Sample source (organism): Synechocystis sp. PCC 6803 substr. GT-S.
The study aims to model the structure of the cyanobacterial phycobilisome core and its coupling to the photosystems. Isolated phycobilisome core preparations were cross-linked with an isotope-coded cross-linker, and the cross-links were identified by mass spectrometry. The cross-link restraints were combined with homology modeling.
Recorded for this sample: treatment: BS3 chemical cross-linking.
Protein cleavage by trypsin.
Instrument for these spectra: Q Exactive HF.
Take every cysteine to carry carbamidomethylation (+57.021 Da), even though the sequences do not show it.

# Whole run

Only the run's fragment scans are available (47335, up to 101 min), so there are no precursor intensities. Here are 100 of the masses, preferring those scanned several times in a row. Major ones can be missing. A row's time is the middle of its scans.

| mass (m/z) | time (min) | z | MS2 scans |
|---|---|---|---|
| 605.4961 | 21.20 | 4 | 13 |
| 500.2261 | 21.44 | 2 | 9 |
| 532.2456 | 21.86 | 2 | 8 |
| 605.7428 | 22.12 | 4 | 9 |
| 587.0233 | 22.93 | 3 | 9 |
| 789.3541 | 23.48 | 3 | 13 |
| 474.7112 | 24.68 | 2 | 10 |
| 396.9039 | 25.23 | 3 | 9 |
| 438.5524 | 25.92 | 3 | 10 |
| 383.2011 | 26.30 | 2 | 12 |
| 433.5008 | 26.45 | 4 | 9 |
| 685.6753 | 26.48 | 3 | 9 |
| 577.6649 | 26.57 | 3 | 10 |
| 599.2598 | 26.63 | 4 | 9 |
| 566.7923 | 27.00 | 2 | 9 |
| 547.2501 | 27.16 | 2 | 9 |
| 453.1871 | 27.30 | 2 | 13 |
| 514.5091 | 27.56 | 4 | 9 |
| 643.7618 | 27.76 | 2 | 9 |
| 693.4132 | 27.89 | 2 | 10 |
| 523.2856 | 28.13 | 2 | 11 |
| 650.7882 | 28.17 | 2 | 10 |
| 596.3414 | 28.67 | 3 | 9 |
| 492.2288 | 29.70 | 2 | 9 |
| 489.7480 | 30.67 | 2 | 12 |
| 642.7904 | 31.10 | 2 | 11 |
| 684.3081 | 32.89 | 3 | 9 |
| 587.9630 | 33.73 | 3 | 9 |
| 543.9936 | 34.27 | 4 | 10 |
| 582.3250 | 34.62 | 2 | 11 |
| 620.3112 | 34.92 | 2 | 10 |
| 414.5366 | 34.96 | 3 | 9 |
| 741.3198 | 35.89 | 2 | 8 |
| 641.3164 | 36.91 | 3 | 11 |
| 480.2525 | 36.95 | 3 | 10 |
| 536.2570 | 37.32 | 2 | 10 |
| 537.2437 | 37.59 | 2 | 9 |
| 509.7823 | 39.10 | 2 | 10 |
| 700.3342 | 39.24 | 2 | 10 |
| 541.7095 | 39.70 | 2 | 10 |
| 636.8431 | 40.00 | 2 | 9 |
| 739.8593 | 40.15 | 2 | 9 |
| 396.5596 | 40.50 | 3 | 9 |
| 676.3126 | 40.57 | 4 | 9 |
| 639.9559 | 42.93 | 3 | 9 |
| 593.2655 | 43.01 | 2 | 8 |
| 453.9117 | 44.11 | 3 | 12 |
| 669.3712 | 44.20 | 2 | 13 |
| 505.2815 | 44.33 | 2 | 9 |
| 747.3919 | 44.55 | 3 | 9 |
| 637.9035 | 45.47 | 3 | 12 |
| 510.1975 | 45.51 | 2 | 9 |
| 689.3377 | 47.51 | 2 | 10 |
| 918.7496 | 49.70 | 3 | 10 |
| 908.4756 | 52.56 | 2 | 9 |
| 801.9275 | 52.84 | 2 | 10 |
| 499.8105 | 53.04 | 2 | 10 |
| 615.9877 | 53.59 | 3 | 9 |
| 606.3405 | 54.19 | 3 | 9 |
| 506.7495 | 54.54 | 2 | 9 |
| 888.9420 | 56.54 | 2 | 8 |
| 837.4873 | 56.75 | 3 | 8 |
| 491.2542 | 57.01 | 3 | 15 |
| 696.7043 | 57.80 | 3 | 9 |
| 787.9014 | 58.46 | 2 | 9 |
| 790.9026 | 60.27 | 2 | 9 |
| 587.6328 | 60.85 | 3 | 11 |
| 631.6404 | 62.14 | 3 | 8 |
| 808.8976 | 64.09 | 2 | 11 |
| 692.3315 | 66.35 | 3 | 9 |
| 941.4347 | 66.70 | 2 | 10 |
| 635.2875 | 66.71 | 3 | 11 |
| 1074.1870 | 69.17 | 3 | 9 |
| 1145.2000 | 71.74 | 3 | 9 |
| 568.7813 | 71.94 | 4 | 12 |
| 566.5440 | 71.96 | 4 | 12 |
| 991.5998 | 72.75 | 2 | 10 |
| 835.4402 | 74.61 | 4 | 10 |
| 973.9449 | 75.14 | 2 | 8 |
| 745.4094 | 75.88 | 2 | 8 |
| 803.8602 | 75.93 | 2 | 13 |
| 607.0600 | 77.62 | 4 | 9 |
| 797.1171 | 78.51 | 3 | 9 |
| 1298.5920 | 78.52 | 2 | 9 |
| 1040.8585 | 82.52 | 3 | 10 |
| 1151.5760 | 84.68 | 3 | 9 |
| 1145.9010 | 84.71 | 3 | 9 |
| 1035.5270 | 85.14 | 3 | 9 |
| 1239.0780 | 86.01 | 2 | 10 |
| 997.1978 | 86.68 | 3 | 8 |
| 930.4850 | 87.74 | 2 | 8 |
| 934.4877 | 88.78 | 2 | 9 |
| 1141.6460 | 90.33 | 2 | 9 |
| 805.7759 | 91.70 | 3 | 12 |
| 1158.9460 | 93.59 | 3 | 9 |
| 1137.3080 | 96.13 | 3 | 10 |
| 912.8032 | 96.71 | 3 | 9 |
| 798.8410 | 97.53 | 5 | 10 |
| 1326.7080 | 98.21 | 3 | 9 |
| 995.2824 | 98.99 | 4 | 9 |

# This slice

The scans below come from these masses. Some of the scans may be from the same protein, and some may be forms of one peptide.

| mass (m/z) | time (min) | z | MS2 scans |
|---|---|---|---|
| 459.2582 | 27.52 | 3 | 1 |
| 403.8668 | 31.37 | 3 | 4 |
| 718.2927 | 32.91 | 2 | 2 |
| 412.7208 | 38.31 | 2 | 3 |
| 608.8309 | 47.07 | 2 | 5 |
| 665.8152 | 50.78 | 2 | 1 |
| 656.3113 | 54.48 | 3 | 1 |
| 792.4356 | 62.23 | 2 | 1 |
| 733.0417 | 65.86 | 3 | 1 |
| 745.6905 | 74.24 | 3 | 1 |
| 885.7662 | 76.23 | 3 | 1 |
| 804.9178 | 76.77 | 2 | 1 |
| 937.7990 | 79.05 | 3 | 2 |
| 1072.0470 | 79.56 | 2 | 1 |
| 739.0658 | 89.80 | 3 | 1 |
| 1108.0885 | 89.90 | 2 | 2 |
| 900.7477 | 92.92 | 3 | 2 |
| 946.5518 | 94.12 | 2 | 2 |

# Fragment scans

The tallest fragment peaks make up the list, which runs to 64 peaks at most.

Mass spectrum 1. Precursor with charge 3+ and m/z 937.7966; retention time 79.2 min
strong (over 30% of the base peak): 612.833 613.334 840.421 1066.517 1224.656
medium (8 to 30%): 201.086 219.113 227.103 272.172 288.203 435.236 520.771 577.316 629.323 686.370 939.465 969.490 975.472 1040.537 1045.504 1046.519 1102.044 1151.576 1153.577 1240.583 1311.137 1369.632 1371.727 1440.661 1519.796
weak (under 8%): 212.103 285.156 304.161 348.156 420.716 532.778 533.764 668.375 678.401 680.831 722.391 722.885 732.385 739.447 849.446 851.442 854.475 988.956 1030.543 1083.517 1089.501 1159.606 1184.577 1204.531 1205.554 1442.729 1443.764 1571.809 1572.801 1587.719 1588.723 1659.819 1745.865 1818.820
Fragment annotation:
y2 +LR	288.203
y5 +PED	629.323
y7 +PN	840.421
y7++	420.716
y9 +PE	1066.517
y9++	533.764
y11 +SS	1240.583
y12 +E	1369.632
y13 +A	1440.661
y14 +F	1587.719
b6	739.447
b7 +D	854.475
b8 +D	969.490
b9 +A	1040.537
b9++	520.771
b10++ +L	577.316
b11 +A	1224.656
b11++	612.833
b12 +F	1371.727
b12++	686.370
b14 +AE	1571.809
b16 +SS	1745.865
b20-NH3++	1083.517
internal AE	201.086
internal PN	212.103
internal AF	219.113
internal PE	227.103
internal FAE	348.156
b11++ M+1	613.334
Proposed sequence: RIQEVIDDALAFAESSPEPNPEDLR (firm, 99%)

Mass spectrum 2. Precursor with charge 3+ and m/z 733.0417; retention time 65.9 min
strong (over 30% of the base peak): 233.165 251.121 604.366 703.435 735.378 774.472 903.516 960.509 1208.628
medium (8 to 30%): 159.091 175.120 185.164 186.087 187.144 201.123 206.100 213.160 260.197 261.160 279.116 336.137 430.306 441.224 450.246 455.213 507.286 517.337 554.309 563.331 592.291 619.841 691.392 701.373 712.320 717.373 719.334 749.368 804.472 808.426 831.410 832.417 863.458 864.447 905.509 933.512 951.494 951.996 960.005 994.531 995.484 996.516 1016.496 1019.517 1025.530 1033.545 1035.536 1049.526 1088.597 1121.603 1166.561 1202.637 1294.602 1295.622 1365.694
Fragment annotation:
y2 +IK	260.197
y3++ +I	187.144
y4 +G	430.306
y5 +S	517.337
y6 +S	604.366
y7 +V	703.435
y8 +A	774.472
y9 +E	903.516
y11 +GQ	1088.597
y12 +N	1202.637
y13 +Y	1365.694
y15++ +HL	808.426
y18++ +GFV	960.005
y19++ +F	1033.545
b2 +MF	279.116
b3 +G	336.137
b6 +FVH	719.334
b7 +L	832.417
b8 +Y	995.484
b11 +NGQ	1294.602
b12++ +E	712.320
y10-H2O++	507.286
y18-NH3++	951.494
a2	251.121
internal GQ	186.087
internal GFVH	441.224
y18-NH3++ M+1	951.996
y18++ M+1	960.509
Proposed sequence: MFGFVHLYNGQEAVSSGIIK (firm, 99%)

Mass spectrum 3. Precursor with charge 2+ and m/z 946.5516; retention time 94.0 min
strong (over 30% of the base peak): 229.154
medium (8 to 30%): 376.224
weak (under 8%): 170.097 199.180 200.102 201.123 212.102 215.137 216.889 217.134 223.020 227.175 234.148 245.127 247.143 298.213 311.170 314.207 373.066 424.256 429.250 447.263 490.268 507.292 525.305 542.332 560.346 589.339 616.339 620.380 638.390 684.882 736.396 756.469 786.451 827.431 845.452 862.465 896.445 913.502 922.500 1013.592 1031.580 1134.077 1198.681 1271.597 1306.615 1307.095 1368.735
Fragment annotation: nothing assigned
Proposed sequence: unassigned

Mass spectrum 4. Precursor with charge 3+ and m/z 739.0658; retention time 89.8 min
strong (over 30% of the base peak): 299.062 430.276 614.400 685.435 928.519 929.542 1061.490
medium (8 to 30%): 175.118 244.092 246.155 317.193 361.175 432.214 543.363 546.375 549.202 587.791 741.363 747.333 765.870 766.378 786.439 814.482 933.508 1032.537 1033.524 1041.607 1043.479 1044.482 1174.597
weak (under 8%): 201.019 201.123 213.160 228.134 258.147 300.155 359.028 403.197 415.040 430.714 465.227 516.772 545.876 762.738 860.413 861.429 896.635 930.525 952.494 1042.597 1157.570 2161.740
Fragment annotation:
y1 +R	175.118
y2 +A	246.155
y3 +A	317.193
y4 +L	430.276
y5 +I	543.363
y6 +A	614.400
y7 +A	685.435
y8 +E	814.482
y9 +N	928.519
y10 +L	1041.607
b4	403.197
b8	747.333
b9 +L	860.413
b11 +SN	1061.490
b11-H2O	1043.479
a3	228.134
internal LS	201.123
internal NE	244.092
internal ADL	300.155
Proposed sequence: TPGFTGADLSNLLNEAAILAAR (good, 90%)

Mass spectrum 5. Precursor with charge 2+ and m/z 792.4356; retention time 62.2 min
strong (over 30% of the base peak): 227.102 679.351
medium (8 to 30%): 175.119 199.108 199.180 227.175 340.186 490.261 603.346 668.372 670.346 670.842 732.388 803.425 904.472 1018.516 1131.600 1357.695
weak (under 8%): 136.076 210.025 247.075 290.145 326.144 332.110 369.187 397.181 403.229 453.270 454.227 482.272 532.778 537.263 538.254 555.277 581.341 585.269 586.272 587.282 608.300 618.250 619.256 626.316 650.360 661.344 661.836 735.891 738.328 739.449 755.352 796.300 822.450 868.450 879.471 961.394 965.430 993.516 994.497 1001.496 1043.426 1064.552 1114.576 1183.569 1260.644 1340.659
Fragment annotation:
y1 +R	175.119
y2 +D	290.145
y3 +L	403.229
y4 +S	490.261
y5 +I	603.346
y6 +E	732.388
y7 +A	803.425
y8 +T	904.472
y9 +N	1018.516
y10 +L	1131.600
y11 +E	1260.644
y12 +P	1357.695
y12++	679.351
y13++ +L	735.891
b2 +IL	227.175
b4 +PE	453.270
y9-NH3	1001.496
y10-NH3	1114.576
y12-NH3	1340.659
y12-H2O++	670.346
y12-NH3++	670.842
a2	199.180
internal PE-CO	199.108
internal PE	227.102
internal LPE	340.186
internal PELN	454.227
internal PELNT	555.277
internal PELNTA	626.316
Proposed sequence: ILPELNTAEISLDR (firm, 99%)

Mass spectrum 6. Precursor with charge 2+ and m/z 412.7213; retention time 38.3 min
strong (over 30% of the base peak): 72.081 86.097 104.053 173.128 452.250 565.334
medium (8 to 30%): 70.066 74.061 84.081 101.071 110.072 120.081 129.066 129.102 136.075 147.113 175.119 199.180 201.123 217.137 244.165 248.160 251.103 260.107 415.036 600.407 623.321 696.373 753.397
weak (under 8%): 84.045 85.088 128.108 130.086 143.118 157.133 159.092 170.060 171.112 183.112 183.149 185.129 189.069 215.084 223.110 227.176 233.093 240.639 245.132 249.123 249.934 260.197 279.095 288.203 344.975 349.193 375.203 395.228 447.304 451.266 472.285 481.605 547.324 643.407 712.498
Fragment annotation:
y1 +K	147.113
y2 +T	248.160
y3 +F	395.228
y4 +G	452.250
y5 +I	565.334
y6 +M	696.373
b2 +QM	260.107
y1-H2O	129.102
y1-NH3	130.086
y5-H2O	547.324
a1	101.071
internal IG-CO	143.118
internal IG	171.112
internal MI-CO	217.137
internal MI	245.132
internal FT	249.123
T immonium	74.061
Q-NH3 immonium	84.045
K-NH3 immonium	84.081
L/I immonium	86.097
M immonium	104.053
F immonium	120.081
Proposed sequence: QMIGFTK (firm, 99%)

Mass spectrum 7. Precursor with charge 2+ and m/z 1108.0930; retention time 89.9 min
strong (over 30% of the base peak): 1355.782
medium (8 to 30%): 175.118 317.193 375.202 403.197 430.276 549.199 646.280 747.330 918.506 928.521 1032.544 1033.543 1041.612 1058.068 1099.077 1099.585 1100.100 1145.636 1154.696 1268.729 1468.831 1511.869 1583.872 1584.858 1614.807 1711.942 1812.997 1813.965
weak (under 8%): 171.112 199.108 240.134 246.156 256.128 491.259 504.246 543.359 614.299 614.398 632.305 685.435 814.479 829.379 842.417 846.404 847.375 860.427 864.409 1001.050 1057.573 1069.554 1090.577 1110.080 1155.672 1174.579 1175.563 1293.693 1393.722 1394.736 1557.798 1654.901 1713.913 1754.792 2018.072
Same neutral mass as scan 4, in a different charge state and at about the same time. Shared peaks include scan 4's y3, y4, y5, y6, y7, y8, y9 and y10.
Fragment annotation:
y1 +R	175.118
y2 +A	246.156
y3 +A	317.193
y4 +L	430.276
y5 +I	543.359
y6 +A	614.398
y7 +A	685.435
y8 +E	814.479
y9 +N	928.521
y10 +L	1041.612
y11 +L	1154.696
y12 +N	1268.729
y13 +S	1355.782
y14 +L	1468.831
y15 +D	1583.872
y16 +A	1654.901
y17 +G	1711.942
y18 +T	1812.997
y21++ +PGF	1057.573
b2 +TP	199.108
b3 +G	256.128
b4 +F	403.197
b5 +T	504.246
b7 +GA	632.305
b8 +D	747.330
b9 +L	860.427
b12 +SNL	1174.579
b7-H2O	614.299
b9-H2O	842.417
a2	171.112
a4	375.202
p-H2O++	1099.077
p-NH3++	1099.585
Proposed sequence: TPGFTGADLSNLLNEAAILAAR (firm, 99%)

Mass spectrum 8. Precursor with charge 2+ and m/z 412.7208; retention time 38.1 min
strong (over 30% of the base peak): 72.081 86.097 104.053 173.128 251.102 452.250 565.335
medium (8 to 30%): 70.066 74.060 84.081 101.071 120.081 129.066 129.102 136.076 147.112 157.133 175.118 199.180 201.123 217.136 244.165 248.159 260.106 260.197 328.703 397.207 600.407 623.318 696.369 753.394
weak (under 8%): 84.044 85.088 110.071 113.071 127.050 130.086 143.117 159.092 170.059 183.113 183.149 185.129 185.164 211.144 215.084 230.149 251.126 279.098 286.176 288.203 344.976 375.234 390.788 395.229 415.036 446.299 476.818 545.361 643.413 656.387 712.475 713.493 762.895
The same precursor as scan 6 and at about the same time. Shared peaks include that scan's b2, y1, y2, y3, y4, y5 and y6.
Fragment annotation:
y1 +K	147.112
y2 +T	248.159
y3 +F	395.229
y4 +G	452.250
y5 +I	565.335
y6 +M	696.369
b2 +QM	260.106
y1-H2O	129.102
y1-NH3	130.086
y2-H2O	230.149
a1	101.071
T immonium	74.060
Q-NH3 immonium	84.044
K-NH3 immonium	84.081
L/I immonium	86.097
M immonium	104.053
F immonium	120.081
Proposed sequence: QMIGFTK (firm, 99%)

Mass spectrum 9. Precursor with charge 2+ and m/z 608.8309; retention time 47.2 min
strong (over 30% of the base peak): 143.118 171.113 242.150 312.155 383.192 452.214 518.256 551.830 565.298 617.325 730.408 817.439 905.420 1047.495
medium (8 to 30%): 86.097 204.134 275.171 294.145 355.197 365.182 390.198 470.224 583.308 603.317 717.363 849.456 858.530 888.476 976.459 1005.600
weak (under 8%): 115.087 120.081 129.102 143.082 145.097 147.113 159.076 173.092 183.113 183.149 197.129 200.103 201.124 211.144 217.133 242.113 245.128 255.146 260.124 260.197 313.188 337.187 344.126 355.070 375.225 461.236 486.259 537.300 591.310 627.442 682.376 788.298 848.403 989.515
Fragment annotation: nothing assigned
Proposed sequence: unknown

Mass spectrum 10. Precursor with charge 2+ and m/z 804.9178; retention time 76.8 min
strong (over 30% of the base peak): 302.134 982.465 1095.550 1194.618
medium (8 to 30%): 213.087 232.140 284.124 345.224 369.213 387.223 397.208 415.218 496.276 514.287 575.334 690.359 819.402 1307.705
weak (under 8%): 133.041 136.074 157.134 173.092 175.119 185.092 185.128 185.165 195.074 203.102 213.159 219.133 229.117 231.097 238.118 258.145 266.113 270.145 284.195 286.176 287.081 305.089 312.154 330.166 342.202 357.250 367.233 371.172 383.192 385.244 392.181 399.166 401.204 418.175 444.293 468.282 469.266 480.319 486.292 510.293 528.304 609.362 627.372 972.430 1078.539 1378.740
Fragment annotation:
y1 +R	175.119
y2 +G	232.140
y3 +L	345.224
y4 +V	444.293
y5 +M	575.334
y6 +D	690.359
y7 +E	819.402
y8 +Y	982.465
y9 +L	1095.550
y10 +V	1194.618
y11 +L	1307.705
y12 +A	1378.740
b2 +ET	231.097
b3 +A	302.134
b4 +L	415.218
b5 +V	514.287
b6 +L	627.372
y7-H2O++	401.204
b2-H2O	213.087
b3-H2O	284.124
b4-H2O	397.208
b5-H2O	496.276
b6-H2O	609.362
a2	203.102
a4	387.223
a5	486.292
internal AL-CO	157.134
internal TA	173.092
internal AL	185.128
internal LV-CO	185.165
internal LV	213.159
internal ALV	284.195
internal TAL	286.176
internal TALV	385.244
Y immonium	136.074
Proposed sequence: ETALVLYEDMVLGR (firm, 99%)

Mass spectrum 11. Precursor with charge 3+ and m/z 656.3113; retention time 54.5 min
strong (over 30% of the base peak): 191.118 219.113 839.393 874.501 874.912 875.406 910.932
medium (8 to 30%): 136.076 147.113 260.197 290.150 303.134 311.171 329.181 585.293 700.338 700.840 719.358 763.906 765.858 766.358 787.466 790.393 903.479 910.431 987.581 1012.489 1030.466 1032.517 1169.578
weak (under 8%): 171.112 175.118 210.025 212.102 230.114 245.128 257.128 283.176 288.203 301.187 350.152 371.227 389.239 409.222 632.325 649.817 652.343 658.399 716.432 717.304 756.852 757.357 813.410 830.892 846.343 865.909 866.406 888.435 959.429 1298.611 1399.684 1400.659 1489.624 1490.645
Fragment annotation:
y1 +K	147.113
y2 +L	260.197
y3 +E	389.239
y5 +NE	632.325
y6 +S	719.358
y7 +A	790.393
y8 +L	903.479
y9 +E	1032.517
y10 +H	1169.578
y10++	585.293
y11 +E	1298.611
y11++	649.817
y12++ +T	700.338
y13++ +M	765.858
y14++ +F	839.393
y15++ +A	874.912
y16++ +A	910.431
b2 +FA	219.113
b3 +A	290.150
y3-H2O	371.227
y13-H2O++	756.852
y15-H2O++	865.909
a2	191.118
internal AFM	350.152
y12++ M+1	700.840
y13-H2O++ M+1	757.357
y13++ M+1	766.358
y15-H2O++ M+1	866.406
y15++ M+1	875.406
y16++ M+1	910.932
Proposed sequence: FAAFMTEHELASNEELK (firm, 99%)

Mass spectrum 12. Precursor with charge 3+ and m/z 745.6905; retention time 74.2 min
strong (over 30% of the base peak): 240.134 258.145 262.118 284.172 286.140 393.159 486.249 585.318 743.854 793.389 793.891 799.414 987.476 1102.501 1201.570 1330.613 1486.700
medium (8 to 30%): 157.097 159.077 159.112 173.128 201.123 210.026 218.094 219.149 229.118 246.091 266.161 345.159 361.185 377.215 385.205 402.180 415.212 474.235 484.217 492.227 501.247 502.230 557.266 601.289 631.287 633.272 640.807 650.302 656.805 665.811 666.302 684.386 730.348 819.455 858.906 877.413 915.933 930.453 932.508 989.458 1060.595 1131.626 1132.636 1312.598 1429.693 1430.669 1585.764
Fragment annotation:
y2 +HK	284.172
y3 +M	415.212
y4 +A	486.249
y5 +V	585.318
y6 +V	684.386
y7 +D	799.414
y8 +M	930.453
y9 +G	987.476
y10 +D	1102.501
y11 +V	1201.570
y11++	601.289
y12 +E	1330.613
y12++	665.811
y13 +V	1429.693
y14 +G	1486.700
y14++	743.854
y15 +V	1585.764
y15++	793.389
y16++ +M	858.906
y17++ +N	915.933
y18++ +F	989.458
b2 +AS	159.077
b3 +V	258.145
b6 +FNM	650.302
y2-H2O	266.161
y12-H2O	1312.598
y12-H2O++	656.805
b3-H2O	240.134
b5-H2O	501.247
b5-NH3	502.230
b6-NH3	633.272
internal VG	157.097
internal VE-CO	201.123
internal NM-CO	218.094
internal VE	229.118
internal NM	246.091
internal FN	262.118
internal GVE	286.140
internal NMV	345.159
internal VFN	361.185
internal VGVE	385.205
internal FNM	393.159
internal NMVG	402.180
internal VFNM	492.227
y15++ M+1	793.891
Proposed sequence: ASVFNMVGVEVDGMDVVAMHK (firm, 99%)

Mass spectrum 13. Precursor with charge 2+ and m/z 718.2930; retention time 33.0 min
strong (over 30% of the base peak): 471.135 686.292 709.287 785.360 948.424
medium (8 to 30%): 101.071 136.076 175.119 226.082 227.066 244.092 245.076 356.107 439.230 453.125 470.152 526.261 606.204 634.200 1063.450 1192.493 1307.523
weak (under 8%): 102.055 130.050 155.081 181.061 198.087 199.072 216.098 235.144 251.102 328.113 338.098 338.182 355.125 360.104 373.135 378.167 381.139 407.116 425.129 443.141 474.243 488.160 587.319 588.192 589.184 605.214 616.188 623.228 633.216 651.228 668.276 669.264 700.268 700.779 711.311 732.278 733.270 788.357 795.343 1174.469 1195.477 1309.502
Fragment annotation:
y1 +R	175.119
y2 +Y	338.182
y3 +T	439.230
y4 +S	526.261
y5 +C	686.292
y6 +V	785.360
y7 +Y	948.424
y8 +D	1063.450
y9 +E	1192.493
y10 +D	1307.523
b2 +QD	244.092
b3 +E	373.135
b4 +D	488.160
b5 +Y	651.228
y5-H2O	668.276
y5-NH3	669.264
b2-H2O	226.082
b2-NH3	227.066
b3-H2O	355.125
b3-NH3	356.107
b4-H2O	470.152
b4-NH3	471.135
b5-H2O	633.216
b5-NH3	634.200
b6-H2O	732.278
b6-NH3	733.270
a1	101.071
a2	216.098
a5	623.228
p-H2O++	709.287
internal DE	245.076
internal DED	360.104
internal DYV	378.167
E immonium	102.055
Y immonium	136.076
Proposed sequence: QDEDYVCSTYR (firm, 99%)

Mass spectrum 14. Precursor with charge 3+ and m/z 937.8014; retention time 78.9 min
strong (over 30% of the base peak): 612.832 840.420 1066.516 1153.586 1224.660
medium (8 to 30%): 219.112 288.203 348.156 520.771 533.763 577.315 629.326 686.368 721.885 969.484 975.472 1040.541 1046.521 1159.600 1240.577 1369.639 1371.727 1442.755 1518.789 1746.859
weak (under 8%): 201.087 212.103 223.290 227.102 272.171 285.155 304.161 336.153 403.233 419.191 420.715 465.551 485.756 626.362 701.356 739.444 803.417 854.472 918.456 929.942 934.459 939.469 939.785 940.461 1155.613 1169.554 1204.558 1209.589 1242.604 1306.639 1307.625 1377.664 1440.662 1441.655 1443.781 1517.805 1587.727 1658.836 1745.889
Same precursor as scan 1 and at about the same time. Shared peaks include that scan's y5, y7, y7++, y9, y9++, y11, y13 and y14.
Fragment annotation:
y2 +LR	288.203
y3 +D	403.233
y5 +PE	629.326
y7 +PN	840.420
y7++	420.715
y9 +PE	1066.516
y9++	533.763
y11 +SS	1240.577
y13 +AE	1440.662
y14 +F	1587.727
b5	626.362
b6 +I	739.444
b7 +D	854.472
b9 +DA	1040.541
b9++	520.771
b10++ +L	577.315
b11 +A	1224.660
b11++	612.832
b12 +F	1371.727
b12++	686.368
b13 +A	1442.755
b13++	721.885
b15 +ES	1658.836
internal AE	201.087
internal PN	212.103
internal AF	219.112
internal PE	227.102
internal FAE	348.156
internal AFAE	419.191
y13 M+1	1441.655
Proposed sequence: RIQEVIDDALAFAESSPEPNPEDLR (firm, 99%)

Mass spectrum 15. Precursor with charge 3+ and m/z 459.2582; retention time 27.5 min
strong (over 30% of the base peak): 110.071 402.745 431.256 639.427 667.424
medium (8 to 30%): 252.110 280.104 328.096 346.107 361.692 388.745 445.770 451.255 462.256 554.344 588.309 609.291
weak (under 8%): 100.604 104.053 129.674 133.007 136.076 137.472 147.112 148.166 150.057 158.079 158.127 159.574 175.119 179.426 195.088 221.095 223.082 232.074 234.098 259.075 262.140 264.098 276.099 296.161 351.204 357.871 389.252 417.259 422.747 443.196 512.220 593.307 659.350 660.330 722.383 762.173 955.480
Fragment annotation: nothing assigned
Proposed sequence: unidentified

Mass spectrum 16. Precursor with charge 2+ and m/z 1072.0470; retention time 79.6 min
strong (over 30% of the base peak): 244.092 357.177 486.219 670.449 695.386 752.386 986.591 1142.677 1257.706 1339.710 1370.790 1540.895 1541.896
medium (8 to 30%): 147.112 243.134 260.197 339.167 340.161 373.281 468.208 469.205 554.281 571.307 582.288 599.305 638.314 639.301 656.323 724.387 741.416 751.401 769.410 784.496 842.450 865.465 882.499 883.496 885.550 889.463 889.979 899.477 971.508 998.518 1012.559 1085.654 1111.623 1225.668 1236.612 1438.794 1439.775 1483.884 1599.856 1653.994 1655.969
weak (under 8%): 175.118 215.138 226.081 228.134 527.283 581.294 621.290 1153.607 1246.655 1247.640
Fragment annotation: nothing assigned
Proposed sequence: no confident match

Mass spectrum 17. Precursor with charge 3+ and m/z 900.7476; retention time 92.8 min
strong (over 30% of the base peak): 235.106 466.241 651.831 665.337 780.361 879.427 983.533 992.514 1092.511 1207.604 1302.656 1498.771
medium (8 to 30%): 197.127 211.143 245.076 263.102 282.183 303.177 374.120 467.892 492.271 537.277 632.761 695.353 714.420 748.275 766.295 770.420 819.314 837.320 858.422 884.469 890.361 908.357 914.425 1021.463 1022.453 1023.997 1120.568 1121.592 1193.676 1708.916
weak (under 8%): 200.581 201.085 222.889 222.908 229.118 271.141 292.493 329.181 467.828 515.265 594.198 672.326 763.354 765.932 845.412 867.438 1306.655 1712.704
Fragment annotation:
y2 +QR	303.177
y3 +Y	466.241
y4 +A	537.277
y5 +Q	665.337
y6 +D	780.361
y7 +V	879.427
y8 +L	992.514
y9 +Q	1120.568
y10 +S	1207.604
y11 +V	1306.655
b2 +DF	263.102
b5 +SDE	594.198
b7 +TA	766.295
b8 +A	837.320
b9 +A	908.357
b7-H2O	748.275
b8-H2O	819.314
b9-H2O	890.361
a2	235.106
internal ID	229.118
internal DE	245.076
internal SQL	329.181
internal DEE	374.120
Proposed sequence: DFSDETAAAIDEEVSQLVDQAYQR (firm, 99%)

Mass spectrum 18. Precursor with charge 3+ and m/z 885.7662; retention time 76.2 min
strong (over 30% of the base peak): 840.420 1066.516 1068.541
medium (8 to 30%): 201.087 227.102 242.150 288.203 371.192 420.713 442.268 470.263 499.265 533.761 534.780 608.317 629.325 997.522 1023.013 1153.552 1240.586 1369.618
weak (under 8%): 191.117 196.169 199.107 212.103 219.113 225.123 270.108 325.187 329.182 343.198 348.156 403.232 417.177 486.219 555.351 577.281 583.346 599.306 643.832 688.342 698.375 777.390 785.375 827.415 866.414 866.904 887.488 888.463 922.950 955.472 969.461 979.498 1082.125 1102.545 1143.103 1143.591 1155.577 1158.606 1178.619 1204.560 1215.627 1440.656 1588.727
Compared with scan 1, this peptide measures about 156.09 Da lighter. Recurring here: scan 1's y5, y7, y7++, y9, y9++, y11, y12 and y13. Moved by the same mass: that scan's b6 to 583.346 (b5 here), b7 to 698.375 (b6 here), b12 to 1215.627 (b11 here).
Fragment annotation:
y2 +LR	288.203
y3 +D	403.232
y5 +PE	629.325
y7 +PN	840.420
y7++	420.713
y8 +E	969.461
y9 +P	1066.516
y9++	533.761
y10 +S	1153.552
y10++	577.281
y11 +S	1240.586
y12 +E	1369.618
y13 +A	1440.656
b2 +IQ	242.150
b3 +E	371.192
b4 +V	470.263
b5 +I	583.346
b6 +D	698.375
b9 +DAL	997.522
b11 +AF	1215.627
b2-NH3	225.123
b8-H2O	866.414
b9-H2O	979.498
a3	343.198
a4	442.268
a5	555.351
internal AF-CO	191.117
internal PE-CO	199.107
internal AE	201.087
internal PN	212.103
internal AF	219.113
internal PE	227.102
internal FAE	348.156
Proposed sequence: IQEVIDDALAFAESSPEPNPEDLR (firm, 99%)

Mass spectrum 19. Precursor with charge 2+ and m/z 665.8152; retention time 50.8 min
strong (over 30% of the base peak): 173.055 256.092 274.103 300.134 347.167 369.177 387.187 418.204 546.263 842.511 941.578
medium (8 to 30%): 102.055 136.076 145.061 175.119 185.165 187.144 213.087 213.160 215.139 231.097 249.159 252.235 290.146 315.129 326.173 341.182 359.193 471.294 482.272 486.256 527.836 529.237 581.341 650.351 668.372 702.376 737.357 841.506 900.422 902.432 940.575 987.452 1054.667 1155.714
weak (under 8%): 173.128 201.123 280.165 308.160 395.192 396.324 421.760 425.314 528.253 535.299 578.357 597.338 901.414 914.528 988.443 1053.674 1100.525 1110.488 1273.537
Fragment annotation:
y1 +R	175.119
y4 +FVN	535.299
y6 +SD	737.357
y7 +Y	900.422
y8 +S	987.452
b2 +ET	231.097
b2-H2O	213.087
b3-H2O	326.173
a1	102.055
Y immonium	136.076
Proposed sequence: ETLSYSDFVNR (firm, 99%)

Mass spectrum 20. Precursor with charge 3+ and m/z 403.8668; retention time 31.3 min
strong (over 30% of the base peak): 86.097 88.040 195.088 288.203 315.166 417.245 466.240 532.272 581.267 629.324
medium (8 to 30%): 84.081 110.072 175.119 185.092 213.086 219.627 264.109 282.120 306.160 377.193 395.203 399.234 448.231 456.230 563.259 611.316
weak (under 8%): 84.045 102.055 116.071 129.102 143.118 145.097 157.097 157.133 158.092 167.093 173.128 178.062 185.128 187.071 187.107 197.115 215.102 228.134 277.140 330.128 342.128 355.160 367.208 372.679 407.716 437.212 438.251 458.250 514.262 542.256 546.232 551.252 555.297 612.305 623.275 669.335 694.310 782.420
Fragment annotation:
y1 +R	175.119
y2 +L	288.203
y3 +E	417.245
y4 +D	532.272
y5 +P	629.324
y5++	315.166
y6++ +D	372.679
b2 +GH	195.088
b3 +S	282.120
b4 +L	395.203
b5 +A	466.240
b6 +D	581.267
y1-NH3	158.092
y3-H2O	399.234
y4-H2O	514.262
y5-H2O	611.316
y5-H2O++	306.160
y8-NH3++	456.230
b3-H2O	264.109
b4-H2O	377.193
b5-H2O	448.231
b6-H2O	563.259
a2	167.093
a4	367.208
internal LA-CO	157.133
internal DP-CO	185.092
internal LA	185.128
internal AD	187.071
internal DP	213.086
internal PDE	342.128
E-H2O immonium	84.045
L/I immonium	86.097
D immonium	88.040
E immonium	102.055
H immonium	110.072
Proposed sequence: GHSLADPDELR (firm, 99%)

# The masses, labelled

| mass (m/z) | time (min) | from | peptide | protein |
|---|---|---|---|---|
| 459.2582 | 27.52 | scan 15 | unknown | - |
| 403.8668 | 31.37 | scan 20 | GHSLADPDELR | pdhA |
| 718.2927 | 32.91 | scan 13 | QDEDYVCSTYR | pdhA |
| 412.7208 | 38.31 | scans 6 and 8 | QMIGFTK | Slr0302 protein (Q55906) |
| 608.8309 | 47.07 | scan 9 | unknown | - |
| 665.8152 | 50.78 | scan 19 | ETLSYSDFVNR | ftsH3 |
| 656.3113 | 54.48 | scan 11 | FAAFMTEHELASNEELK | pdhA |
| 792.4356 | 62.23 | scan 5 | ILPELNTAEISLDR | pdhA |
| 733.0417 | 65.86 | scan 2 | MFGFVHLYNGQEAVSSGIIK | pdhA |
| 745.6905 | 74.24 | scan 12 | ASVFNMVGVEVDGMDVVAMHK | pdhA |
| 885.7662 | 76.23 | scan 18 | IQEVIDDALAFAESSPEPNPEDLR | pdhA |
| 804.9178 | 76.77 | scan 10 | ETALVLYEDMVLGR | pdhA |
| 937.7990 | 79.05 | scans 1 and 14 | RIQEVIDDALAFAESSPEPNPEDLR | pdhA |
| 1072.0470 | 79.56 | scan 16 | unknown | - |
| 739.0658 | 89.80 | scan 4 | TPGFTGADLSNLLNEAAILAAR | ftsH3 |
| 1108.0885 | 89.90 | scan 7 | TPGFTGADLSNLLNEAAILAAR | ftsH3 |
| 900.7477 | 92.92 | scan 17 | DFSDETAAAIDEEVSQLVDQAYQR | ftsH3 |
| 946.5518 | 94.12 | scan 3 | unknown | - |

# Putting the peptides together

- Scans 1, 2, 5, 10, 11, 12, 13, 14, 18 and 20: 9 peptides of Pyruvate dehydrogenase E1 component subunit alpha (pdhA, P74490). These scans cover residues 6-33, 48-67, 71-81, 217-237, 264-274, 291-307 and 312-336 of its 342 residues.
- Scans 4, 7, 17 and 19: 3 peptides of ATP-dependent zinc metalloprotease FtsH 3 (ftsH3, P72991). These scans cover residues 37-47, 362-383 and 548-571 of its 616 residues.